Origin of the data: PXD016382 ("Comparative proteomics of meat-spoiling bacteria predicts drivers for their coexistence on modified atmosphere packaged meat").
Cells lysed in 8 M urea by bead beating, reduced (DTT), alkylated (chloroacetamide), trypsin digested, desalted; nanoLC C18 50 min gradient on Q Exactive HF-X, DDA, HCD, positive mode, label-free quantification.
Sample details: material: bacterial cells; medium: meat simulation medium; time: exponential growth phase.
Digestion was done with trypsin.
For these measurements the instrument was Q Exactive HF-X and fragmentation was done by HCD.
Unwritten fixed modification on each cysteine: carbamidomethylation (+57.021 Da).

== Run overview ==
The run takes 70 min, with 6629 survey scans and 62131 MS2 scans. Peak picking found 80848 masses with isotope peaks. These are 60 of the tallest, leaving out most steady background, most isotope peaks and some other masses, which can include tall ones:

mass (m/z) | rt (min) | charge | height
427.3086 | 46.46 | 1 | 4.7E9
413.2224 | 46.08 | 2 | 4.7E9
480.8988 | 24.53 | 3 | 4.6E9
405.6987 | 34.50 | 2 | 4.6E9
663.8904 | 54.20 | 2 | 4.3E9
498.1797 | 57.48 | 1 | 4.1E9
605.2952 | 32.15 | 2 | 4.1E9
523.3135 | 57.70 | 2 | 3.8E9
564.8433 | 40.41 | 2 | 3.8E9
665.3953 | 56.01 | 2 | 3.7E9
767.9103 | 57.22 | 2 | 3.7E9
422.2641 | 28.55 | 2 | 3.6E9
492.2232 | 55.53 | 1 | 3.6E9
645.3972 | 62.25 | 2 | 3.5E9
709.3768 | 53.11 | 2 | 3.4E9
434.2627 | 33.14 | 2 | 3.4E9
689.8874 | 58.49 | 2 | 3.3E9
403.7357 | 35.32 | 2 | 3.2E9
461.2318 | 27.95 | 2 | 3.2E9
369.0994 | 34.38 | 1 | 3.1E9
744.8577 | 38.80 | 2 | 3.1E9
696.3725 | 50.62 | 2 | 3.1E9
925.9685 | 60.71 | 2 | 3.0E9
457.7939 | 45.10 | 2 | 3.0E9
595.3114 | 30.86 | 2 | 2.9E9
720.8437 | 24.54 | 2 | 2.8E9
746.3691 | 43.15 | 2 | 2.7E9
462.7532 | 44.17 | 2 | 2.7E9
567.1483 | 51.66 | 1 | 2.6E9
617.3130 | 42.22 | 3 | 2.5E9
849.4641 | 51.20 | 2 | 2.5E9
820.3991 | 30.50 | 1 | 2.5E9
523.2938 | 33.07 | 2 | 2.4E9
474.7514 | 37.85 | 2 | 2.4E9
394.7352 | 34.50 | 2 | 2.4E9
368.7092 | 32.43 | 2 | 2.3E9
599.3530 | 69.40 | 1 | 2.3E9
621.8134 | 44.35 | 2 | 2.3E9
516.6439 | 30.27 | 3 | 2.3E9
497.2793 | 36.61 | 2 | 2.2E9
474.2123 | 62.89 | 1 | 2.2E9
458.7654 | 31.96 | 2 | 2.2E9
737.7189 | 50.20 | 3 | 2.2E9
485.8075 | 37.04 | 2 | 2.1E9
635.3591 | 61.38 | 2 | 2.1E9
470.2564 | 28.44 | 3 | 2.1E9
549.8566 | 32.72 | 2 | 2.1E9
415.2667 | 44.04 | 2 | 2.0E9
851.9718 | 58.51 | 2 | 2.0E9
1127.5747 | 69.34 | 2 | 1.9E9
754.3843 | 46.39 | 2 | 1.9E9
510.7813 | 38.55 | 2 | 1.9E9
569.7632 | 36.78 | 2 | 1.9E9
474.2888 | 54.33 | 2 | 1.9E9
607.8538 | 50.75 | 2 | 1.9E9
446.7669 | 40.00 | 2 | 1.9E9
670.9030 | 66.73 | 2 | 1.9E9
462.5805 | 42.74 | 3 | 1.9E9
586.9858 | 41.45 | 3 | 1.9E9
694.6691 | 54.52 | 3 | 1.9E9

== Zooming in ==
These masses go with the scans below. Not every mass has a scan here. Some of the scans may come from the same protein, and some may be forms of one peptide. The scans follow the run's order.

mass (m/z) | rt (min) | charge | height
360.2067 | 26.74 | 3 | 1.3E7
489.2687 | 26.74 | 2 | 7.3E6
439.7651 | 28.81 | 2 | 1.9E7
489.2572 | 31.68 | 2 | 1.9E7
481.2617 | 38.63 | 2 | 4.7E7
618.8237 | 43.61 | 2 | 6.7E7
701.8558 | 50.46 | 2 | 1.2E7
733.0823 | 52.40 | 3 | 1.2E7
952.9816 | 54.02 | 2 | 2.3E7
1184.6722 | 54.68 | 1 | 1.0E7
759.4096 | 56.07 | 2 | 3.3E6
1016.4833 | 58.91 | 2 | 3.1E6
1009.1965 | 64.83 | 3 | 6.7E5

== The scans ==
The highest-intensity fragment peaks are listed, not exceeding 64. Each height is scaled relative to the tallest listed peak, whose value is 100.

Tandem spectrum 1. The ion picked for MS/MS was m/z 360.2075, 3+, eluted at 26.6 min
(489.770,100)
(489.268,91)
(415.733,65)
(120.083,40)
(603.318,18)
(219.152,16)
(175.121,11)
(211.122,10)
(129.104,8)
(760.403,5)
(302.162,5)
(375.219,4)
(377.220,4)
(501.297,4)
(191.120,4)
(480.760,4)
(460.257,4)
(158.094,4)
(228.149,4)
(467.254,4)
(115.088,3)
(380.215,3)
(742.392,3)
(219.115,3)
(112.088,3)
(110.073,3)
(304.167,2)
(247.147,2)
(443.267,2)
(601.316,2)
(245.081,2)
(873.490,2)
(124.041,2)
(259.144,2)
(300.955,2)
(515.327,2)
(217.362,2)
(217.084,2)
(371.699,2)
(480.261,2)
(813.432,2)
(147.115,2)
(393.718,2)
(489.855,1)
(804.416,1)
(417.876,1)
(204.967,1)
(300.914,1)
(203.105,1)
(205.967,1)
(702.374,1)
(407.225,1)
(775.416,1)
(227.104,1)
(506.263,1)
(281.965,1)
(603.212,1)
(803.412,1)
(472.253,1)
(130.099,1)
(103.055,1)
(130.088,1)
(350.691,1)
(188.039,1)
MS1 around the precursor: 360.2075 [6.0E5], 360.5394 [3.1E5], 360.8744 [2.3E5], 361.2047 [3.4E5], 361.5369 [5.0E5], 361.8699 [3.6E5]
Leading candidate: VFARPETTR picked at isotope +2
Confidence in the match: 0.99
Source protein: NADP-dependent oxidoreductase (RAK27_09380, A0AAW9K3T0)
Explained peaks: immonium R-NH3 = 112.088 | immonium F = 120.083 | y1-NH3 = 158.094 | y1 = 175.121 | internal FA-CO = 191.120 | internal TT = 203.105 | internal FA = 219.115 | a2 = 219.152 | internal PE = 227.104 | internal AR = 228.149 | b2 = 247.147 | y2-NH3 = 259.144 | y5++ = 302.162 | y6-NH3++ = 371.699 | internal FAR = 375.219 | y3 = 377.220 | y6++ = 380.215 | y7++ = 415.733 | y8-H2O++ = 480.261 | y8-NH3++ = 480.760 | y8++ = 489.268 | y8++ iso1 = 489.770 | y4 = 506.263 | y5 = 603.318 | y6-NH3 = 742.392 | y7-NH3 = 813.432

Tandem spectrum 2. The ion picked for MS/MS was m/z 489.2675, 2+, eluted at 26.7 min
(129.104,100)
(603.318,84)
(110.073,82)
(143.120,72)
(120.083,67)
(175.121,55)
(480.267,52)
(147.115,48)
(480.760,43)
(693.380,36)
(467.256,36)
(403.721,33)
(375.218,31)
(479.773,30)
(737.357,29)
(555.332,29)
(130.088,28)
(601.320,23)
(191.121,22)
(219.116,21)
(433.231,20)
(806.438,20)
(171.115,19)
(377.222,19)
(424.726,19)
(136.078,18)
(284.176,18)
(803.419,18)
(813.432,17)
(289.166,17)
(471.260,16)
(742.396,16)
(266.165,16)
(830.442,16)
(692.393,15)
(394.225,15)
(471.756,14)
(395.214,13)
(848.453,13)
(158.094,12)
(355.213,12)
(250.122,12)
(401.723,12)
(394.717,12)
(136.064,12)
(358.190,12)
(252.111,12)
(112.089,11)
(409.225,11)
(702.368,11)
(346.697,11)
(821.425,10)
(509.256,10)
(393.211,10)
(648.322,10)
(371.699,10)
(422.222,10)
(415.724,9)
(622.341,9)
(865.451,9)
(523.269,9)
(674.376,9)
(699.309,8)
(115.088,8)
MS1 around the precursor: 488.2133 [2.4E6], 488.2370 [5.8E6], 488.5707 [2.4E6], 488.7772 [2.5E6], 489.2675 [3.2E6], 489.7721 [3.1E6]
Leading candidate: FARPETTR
Confidence in the match: 0.99
Source protein: NADP-dependent oxidoreductase (RAK27_09380, A0AAW9K3T0)
Explained peaks: immonium R-NH3 = 112.089 | immonium F = 120.083 | y1-NH3 = 158.094 | y1 = 175.121 | a2 = 191.121 | b2 = 219.116 | b3-NH3 = 358.190 | y6-NH3++ = 371.699 | b3 = 375.218 | y3 = 377.222 | b7-H2O++ = 393.211 | precursor-H2O++ = 480.267 | precursor-NH3++ = 480.760 | b5 = 601.320 | y5 = 603.318 | a6 = 674.376 | b6 = 702.368 | y6-NH3 = 742.396 | b7 = 803.419 | y7-NH3 = 813.432

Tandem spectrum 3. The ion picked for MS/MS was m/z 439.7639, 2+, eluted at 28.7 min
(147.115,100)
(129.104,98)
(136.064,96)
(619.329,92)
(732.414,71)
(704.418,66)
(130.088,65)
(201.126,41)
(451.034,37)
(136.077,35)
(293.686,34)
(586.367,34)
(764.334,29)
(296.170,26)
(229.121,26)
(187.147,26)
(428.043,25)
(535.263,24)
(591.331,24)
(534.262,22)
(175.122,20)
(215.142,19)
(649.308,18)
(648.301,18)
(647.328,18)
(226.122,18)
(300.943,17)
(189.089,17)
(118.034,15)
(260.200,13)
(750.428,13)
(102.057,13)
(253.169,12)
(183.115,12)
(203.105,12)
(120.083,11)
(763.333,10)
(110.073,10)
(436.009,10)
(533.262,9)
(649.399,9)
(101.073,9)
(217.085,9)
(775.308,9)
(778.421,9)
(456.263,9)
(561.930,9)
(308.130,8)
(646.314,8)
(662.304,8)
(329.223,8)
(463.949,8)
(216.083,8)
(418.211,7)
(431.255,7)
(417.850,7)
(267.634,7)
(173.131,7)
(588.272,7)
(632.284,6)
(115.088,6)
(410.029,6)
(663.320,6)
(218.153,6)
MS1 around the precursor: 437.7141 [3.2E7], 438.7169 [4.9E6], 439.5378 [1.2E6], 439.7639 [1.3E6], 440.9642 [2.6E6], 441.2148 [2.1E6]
Leading candidate: LREGYLK
Confidence in the match: 0.45
Source protein: NADP-dependent oxidoreductase (RAK27_09380, A0AAW9K3T0), if the peptide is right
Explained peaks: immonium E = 102.057 | y1-H2O = 129.104 | y1-NH3 = 130.088 | immonium Y = 136.077 | y1 = 147.115 | b2-NH3 = 253.169 | y2 = 260.200 | precursor-NH3++ = 431.255 | b4 = 456.263 | a5 = 591.331 | b5 = 619.329 | a6 = 704.418 | b6 = 732.414

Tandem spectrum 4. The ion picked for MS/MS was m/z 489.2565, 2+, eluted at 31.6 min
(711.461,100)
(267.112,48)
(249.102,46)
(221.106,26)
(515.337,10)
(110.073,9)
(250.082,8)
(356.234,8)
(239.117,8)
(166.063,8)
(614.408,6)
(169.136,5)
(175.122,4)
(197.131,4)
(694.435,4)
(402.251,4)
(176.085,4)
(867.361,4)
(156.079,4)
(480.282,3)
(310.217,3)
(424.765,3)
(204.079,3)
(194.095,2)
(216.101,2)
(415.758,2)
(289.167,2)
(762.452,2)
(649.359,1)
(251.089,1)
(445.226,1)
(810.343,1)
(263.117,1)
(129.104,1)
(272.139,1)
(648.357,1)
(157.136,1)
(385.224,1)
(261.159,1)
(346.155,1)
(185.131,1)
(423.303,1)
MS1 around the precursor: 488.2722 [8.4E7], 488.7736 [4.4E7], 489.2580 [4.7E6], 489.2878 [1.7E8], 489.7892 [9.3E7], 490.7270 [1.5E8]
Leading candidate: IAELM(ox)EAGK
Confidence in the match: 0.60
Source protein: NADP-dependent oxidoreductase (RAK27_09380, A0AAW9K3T0), if the peptide is right
Explained peaks: y1-H2O = 129.104 | a2 = 157.136 | b2 = 185.131 | y4-NH3++ = 194.095

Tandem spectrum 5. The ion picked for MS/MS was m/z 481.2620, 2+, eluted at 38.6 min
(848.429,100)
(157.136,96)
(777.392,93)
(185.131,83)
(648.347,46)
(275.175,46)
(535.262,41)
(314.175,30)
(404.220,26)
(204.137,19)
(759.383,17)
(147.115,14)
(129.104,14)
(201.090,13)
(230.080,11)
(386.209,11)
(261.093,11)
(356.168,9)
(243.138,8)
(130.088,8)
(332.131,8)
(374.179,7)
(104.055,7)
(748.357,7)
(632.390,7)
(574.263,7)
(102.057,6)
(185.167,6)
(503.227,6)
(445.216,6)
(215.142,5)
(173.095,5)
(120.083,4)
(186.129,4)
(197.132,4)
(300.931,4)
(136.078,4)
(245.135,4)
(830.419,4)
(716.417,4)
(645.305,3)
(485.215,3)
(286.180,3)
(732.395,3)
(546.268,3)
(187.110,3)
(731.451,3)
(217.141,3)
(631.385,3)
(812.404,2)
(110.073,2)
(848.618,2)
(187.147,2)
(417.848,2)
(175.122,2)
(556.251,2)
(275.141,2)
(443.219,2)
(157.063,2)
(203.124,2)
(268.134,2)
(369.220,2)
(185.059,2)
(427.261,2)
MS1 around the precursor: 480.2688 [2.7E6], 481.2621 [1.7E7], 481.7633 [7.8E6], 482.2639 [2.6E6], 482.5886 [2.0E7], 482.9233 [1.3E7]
Leading candidate: IAELMEAGK
Confidence in the match: 0.99
Source protein: NADP-dependent oxidoreductase (RAK27_09380, A0AAW9K3T0)
Explained peaks: immonium E = 102.057 | immonium M = 104.055 | y1-H2O = 129.104 | y1-NH3 = 130.088 | y1 = 147.115 | a2 = 157.136 | internal AE-CO = 173.095 | b2 = 185.131 | y2-NH3 = 187.110 | internal AE = 201.090 | y2 = 204.137 | internal EL-CO = 215.142 | internal LM-CO = 217.141 | internal EL = 243.138 | internal LM = 245.135 | internal ME = 261.093 | y5++ = 268.134 | y3 = 275.175 | a3 = 286.180 | b3 = 314.175 | internal MEA = 332.131 | internal ELM-H2O = 356.168 | internal ELM = 374.179 | y4-H2O = 386.209 | y4 = 404.220 | b4 = 427.261 | internal AELM = 445.216 | internal ELME = 503.227 | y5 = 535.262 | y6 = 648.347 | y7-H2O = 759.383 | y7 = 777.392 | y8-H2O = 830.419 | y8 = 848.429

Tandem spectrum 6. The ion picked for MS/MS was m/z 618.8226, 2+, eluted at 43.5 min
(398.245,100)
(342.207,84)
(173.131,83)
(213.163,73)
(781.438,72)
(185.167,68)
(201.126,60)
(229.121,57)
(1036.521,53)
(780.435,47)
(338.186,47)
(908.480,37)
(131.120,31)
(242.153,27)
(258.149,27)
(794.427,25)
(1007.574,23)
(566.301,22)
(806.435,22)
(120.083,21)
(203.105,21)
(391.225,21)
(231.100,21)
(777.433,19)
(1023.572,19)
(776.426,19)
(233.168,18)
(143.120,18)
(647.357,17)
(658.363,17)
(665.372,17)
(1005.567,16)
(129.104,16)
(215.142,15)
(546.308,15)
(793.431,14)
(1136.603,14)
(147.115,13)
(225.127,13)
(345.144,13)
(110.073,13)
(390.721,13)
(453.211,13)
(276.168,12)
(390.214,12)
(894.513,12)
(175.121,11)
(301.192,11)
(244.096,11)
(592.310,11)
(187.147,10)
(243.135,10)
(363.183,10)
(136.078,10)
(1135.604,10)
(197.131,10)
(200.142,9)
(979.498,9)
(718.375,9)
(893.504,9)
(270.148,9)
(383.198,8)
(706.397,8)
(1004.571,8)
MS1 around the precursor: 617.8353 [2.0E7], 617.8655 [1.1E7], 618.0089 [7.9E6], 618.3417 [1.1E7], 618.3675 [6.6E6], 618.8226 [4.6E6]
Leading candidate: SLGADQVIDYR
Confidence in the match: 0.99
Source protein: NADP-dependent oxidoreductase (RAK27_09380, A0AAW9K3T0)
Explained peaks: immonium Y = 136.078 | a2 = 173.131 | y1 = 175.121 | b2 = 201.126 | internal LGA = 242.153 | internal GAD = 244.096 | b3 = 258.149 | y2 = 338.186 | y3 = 453.211 | y4 = 566.301 | y5-H2O = 647.357 | y5 = 665.372 | y6 = 793.431 | y8 = 979.498 | y9 = 1036.521

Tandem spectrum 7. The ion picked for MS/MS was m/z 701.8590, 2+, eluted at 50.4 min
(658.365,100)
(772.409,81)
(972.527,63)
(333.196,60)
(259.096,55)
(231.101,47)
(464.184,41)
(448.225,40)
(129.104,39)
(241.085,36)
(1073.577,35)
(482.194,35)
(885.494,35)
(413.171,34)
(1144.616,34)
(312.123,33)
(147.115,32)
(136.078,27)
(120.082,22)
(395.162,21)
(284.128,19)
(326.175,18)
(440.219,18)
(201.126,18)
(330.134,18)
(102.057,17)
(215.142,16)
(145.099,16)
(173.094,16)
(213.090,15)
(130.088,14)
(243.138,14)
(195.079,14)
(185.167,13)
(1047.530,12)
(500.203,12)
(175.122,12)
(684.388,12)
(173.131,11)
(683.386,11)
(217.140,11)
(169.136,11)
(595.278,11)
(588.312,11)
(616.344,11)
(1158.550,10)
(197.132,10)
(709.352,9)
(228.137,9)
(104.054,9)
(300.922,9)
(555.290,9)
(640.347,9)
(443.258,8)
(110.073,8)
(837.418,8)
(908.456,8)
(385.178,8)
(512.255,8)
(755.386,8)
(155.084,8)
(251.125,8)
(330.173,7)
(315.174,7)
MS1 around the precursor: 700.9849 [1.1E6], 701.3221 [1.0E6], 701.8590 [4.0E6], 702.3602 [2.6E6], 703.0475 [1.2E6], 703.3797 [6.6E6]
Leading candidate: EEATSINPIDWK
Confidence in the match: 0.99
Source protein: NADP-dependent oxidoreductase (RAK27_09380, A0AAW9K3T0)
Explained peaks: a1 = 102.057 | y1-H2O = 129.104 | y1-NH3 = 130.088 | internal AT-CO = 145.099 | y1 = 147.115 | internal AT-H2O = 155.084 | internal AT = 173.094 | internal SI-CO = 173.131 | internal SI = 201.126 | internal IN = 228.137 | a2 = 231.101 | b2-H2O = 241.085 | b2 = 259.096 | b3-H2O = 312.123 | internal PID = 326.175 | b3 = 330.134 | y2 = 333.196 | b4-H2O = 413.171 | internal NPID = 440.219 | y3 = 448.225 | b5-H2O = 500.203 | internal PIDW = 512.255 | y5-H2O = 640.347 | y5 = 658.365 | y6-NH3 = 755.386 | y6 = 772.409 | y7 = 885.494 | y8 = 972.527 | y9 = 1073.577 | y10 = 1144.616

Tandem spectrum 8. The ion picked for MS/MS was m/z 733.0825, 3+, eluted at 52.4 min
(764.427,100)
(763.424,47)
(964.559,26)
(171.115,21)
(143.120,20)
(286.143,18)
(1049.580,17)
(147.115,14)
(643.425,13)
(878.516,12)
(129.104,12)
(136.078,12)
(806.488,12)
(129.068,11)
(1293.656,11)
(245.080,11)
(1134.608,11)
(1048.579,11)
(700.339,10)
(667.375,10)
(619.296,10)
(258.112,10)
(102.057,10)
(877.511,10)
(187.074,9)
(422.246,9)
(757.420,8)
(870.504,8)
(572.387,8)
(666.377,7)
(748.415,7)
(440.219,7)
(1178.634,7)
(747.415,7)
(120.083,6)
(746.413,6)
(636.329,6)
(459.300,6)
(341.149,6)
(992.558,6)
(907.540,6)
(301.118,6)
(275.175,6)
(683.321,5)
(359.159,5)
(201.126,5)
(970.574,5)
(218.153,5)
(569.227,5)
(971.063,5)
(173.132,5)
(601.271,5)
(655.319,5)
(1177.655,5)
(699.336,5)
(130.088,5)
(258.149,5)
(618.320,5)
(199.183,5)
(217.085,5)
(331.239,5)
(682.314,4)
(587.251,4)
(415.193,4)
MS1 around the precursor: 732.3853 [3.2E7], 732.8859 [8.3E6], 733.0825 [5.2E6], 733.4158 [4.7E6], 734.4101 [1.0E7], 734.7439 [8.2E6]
Leading candidate: AGETVLIHAGAGGVGTYAIQLAK
Confidence in the match: 0.99
Source protein: NADP-dependent oxidoreductase (RAK27_09380, A0AAW9K3T0)
Explained peaks: immonium E = 102.057 | b2 = 129.068 | y1-H2O = 129.104 | y1-NH3 = 130.088 | immonium Y = 136.078 | y1 = 147.115 | y2-NH3 = 201.126 | y2 = 218.153 | b3 = 258.112 | internal VGT = 258.149 | y3 = 331.239 | b4-H2O = 341.149 | b4 = 359.159 | b5-H2O = 440.219 | y4 = 459.300 | y5 = 572.387 | y6 = 643.425 | y16-H2O++ = 748.415 | y16++ = 757.420 | y7 = 806.488 | y18++ = 870.504 | y8 = 907.540 | y9 = 964.559 | y20++ = 970.574 | b13 = 1134.608

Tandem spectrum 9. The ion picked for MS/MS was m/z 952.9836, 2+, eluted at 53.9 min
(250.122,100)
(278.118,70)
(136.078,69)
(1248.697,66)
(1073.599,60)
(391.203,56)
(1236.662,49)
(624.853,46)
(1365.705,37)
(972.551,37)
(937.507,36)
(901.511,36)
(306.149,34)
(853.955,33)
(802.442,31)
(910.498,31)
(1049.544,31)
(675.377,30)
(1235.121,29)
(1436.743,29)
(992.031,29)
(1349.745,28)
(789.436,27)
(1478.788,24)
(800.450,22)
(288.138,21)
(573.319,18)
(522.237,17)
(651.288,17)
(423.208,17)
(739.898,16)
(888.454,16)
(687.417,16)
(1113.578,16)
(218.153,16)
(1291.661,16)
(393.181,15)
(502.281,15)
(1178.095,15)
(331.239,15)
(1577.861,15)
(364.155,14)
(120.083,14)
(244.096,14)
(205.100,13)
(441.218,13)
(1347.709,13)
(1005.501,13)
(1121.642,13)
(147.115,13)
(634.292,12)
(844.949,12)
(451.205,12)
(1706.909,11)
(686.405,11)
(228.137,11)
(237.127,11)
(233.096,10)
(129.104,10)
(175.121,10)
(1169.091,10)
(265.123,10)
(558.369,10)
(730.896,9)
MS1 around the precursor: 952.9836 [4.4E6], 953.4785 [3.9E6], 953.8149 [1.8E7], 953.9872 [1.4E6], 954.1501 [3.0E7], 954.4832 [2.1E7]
Leading candidate: FGTYAEYTAVDENLLAK
Confidence in the match: 0.99
Source protein: NADP-dependent oxidoreductase (RAK27_09380, A0AAW9K3T0)
Explained peaks: immonium F = 120.083 | y1-H2O = 129.104 | immonium Y = 136.078 | y1 = 147.115 | b2 = 205.100 | y2 = 218.153 | b3-H2O = 288.138 | b3 = 306.149 | y3 = 331.239 | internal YAE = 364.155 | internal GTYA = 393.181 | b4-H2O = 451.205 | b5-H2O = 522.237 | y5 = 558.369 | b6-H2O = 651.288 | y6 = 687.417 | y7 = 802.442 | y8 = 901.511 | y9 = 972.551 | y10 = 1073.599 | y11 = 1236.662 | y12-H2O = 1347.709 | y12 = 1365.705 | y13 = 1436.743

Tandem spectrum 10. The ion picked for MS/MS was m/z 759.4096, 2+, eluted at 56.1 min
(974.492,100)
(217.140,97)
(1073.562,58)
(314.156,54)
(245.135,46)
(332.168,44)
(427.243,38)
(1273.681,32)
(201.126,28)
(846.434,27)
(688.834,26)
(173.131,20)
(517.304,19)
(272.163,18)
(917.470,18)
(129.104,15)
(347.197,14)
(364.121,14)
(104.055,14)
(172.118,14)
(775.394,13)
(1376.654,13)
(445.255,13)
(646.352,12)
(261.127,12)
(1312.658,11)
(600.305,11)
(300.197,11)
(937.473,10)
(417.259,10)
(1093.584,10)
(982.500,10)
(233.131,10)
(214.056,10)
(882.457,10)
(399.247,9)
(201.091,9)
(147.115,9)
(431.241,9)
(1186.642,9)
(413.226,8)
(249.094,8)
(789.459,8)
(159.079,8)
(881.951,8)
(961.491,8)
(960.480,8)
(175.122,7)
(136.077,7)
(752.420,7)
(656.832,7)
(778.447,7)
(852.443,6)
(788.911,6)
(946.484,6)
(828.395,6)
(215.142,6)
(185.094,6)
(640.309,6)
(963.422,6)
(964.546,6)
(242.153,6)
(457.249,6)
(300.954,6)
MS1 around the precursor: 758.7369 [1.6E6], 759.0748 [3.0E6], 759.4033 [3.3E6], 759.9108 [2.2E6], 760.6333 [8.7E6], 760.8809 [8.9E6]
Leading candidate: MISIVGAAEEGLAEK
Confidence in the match: 0.99
Source protein: NADP-dependent oxidoreductase (RAK27_09380, A0AAW9K3T0)
Explained peaks: immonium M = 104.055 | y1-H2O = 129.104 | y1 = 147.115 | internal IS-CO = 173.131 | internal AE = 201.091 | internal IS = 201.126 | a2 = 217.140 | internal GLA = 242.153 | b2 = 245.135 | internal SIV = 300.197 | b3-H2O = 314.156 | b3 = 332.168 | y3 = 347.197 | a4 = 417.259 | b4-H2O = 427.243 | b4 = 445.255 | y5 = 517.304 | y6 = 646.352 | y7 = 775.394 | y8 = 846.434 | y9 = 917.470 | y10 = 974.492 | y11 = 1073.562 | y12 = 1186.642 | y13 = 1273.681

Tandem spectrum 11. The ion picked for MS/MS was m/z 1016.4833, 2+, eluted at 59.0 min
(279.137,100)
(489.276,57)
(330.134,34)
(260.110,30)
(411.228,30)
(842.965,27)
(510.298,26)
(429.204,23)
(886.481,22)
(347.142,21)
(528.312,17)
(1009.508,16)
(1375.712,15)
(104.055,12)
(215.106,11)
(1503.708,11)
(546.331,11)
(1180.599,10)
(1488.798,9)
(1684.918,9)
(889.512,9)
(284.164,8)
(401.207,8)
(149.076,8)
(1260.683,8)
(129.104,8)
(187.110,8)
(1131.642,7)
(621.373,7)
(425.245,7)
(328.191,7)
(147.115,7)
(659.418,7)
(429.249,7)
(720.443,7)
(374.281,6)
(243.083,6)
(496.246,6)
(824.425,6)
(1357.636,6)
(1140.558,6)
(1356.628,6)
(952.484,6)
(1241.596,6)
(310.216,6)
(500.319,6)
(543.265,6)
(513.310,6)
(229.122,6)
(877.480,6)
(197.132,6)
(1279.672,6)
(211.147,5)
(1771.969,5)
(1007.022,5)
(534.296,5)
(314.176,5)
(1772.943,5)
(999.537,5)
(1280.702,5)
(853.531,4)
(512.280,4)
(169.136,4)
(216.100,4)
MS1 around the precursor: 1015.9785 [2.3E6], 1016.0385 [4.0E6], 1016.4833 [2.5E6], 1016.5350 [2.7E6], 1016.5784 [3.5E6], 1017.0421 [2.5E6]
Leading candidate: DVDVVFDTMGGASQIDSFK picked at isotope +1
Confidence in the match: 0.99
Source protein: NADP-dependent oxidoreductase (RAK27_09380, A0AAW9K3T0)
Explained peaks: immonium M = 104.055 | y1-H2O = 129.104 | y1 = 147.115 | a2 = 187.110 | b2 = 215.106 | internal GAS = 216.100 | internal VDV = 314.176 | b3 = 330.134 | internal TMGG = 347.142 | a4 = 401.207 | b4 = 429.204 | y4 = 496.246 | y7 = 824.425 | y9 = 952.484 | y10 = 1009.508 | y11 = 1140.558 | y12 = 1241.596 | y13 = 1356.628 | y13 iso1 = 1357.636 | y14 = 1503.708

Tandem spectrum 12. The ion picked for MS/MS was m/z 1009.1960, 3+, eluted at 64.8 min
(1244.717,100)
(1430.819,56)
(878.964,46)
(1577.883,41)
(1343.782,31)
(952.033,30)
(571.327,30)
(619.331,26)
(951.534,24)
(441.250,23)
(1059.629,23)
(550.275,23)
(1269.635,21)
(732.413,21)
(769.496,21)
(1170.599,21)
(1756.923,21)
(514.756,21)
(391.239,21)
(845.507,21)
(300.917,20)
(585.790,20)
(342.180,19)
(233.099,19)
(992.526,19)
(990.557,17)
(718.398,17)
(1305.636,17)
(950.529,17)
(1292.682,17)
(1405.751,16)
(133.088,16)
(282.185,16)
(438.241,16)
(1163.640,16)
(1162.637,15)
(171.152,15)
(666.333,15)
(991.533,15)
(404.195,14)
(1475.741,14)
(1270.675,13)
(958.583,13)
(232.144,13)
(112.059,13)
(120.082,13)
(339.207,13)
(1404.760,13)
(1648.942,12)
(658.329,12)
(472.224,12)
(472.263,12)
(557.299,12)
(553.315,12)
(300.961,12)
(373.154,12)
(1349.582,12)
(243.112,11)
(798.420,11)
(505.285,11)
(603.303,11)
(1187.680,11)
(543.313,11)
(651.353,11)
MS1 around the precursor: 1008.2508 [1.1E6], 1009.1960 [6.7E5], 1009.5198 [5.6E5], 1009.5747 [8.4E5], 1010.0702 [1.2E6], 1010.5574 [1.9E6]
Leading candidate: no reliable match

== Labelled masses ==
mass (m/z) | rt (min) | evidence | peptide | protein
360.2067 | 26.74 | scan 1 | VFARPETTR picked at isotope +2 | NADP-dependent oxidoreductase (A0AAW9K3T0)
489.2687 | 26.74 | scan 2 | FARPETTR | NADP-dependent oxidoreductase (A0AAW9K3T0)
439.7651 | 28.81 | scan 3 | LREGYLK (only a guess) | NADP-dependent oxidoreductase (A0AAW9K3T0), if the peptide is right
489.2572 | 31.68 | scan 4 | IAELM(ox)EAGK (uncertain) | NADP-dependent oxidoreductase (A0AAW9K3T0), if the peptide is right
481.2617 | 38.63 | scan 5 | IAELMEAGK | NADP-dependent oxidoreductase (A0AAW9K3T0)
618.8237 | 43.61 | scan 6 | SLGADQVIDYR | NADP-dependent oxidoreductase (A0AAW9K3T0)
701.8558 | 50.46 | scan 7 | EEATSINPIDWK | NADP-dependent oxidoreductase (A0AAW9K3T0)
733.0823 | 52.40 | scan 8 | AGETVLIHAGAGGVGTYAIQLAK | NADP-dependent oxidoreductase (A0AAW9K3T0)
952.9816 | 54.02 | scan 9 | FGTYAEYTAVDENLLAK | NADP-dependent oxidoreductase (A0AAW9K3T0)
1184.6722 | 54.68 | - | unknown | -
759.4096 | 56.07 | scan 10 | MISIVGAAEEGLAEK | NADP-dependent oxidoreductase (A0AAW9K3T0)
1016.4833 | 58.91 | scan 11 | DVDVVFDTMGGASQIDSFK picked at isotope +1 | NADP-dependent oxidoreductase (A0AAW9K3T0)
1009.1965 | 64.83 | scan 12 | unknown | -

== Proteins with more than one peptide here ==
- Scans 1, 2, 5, 6, 7, 8, 9, 10 and 11: 9 peptides of NADP-dependent oxidoreductase (RAK27_09380, A0AAW9K3T0). These scans cover residues 34-45, 87-112, 144-166, 186-196, 206-224, 233-247 and 267-275 of its 312 residues. Scans 3 and 4 may belong here too.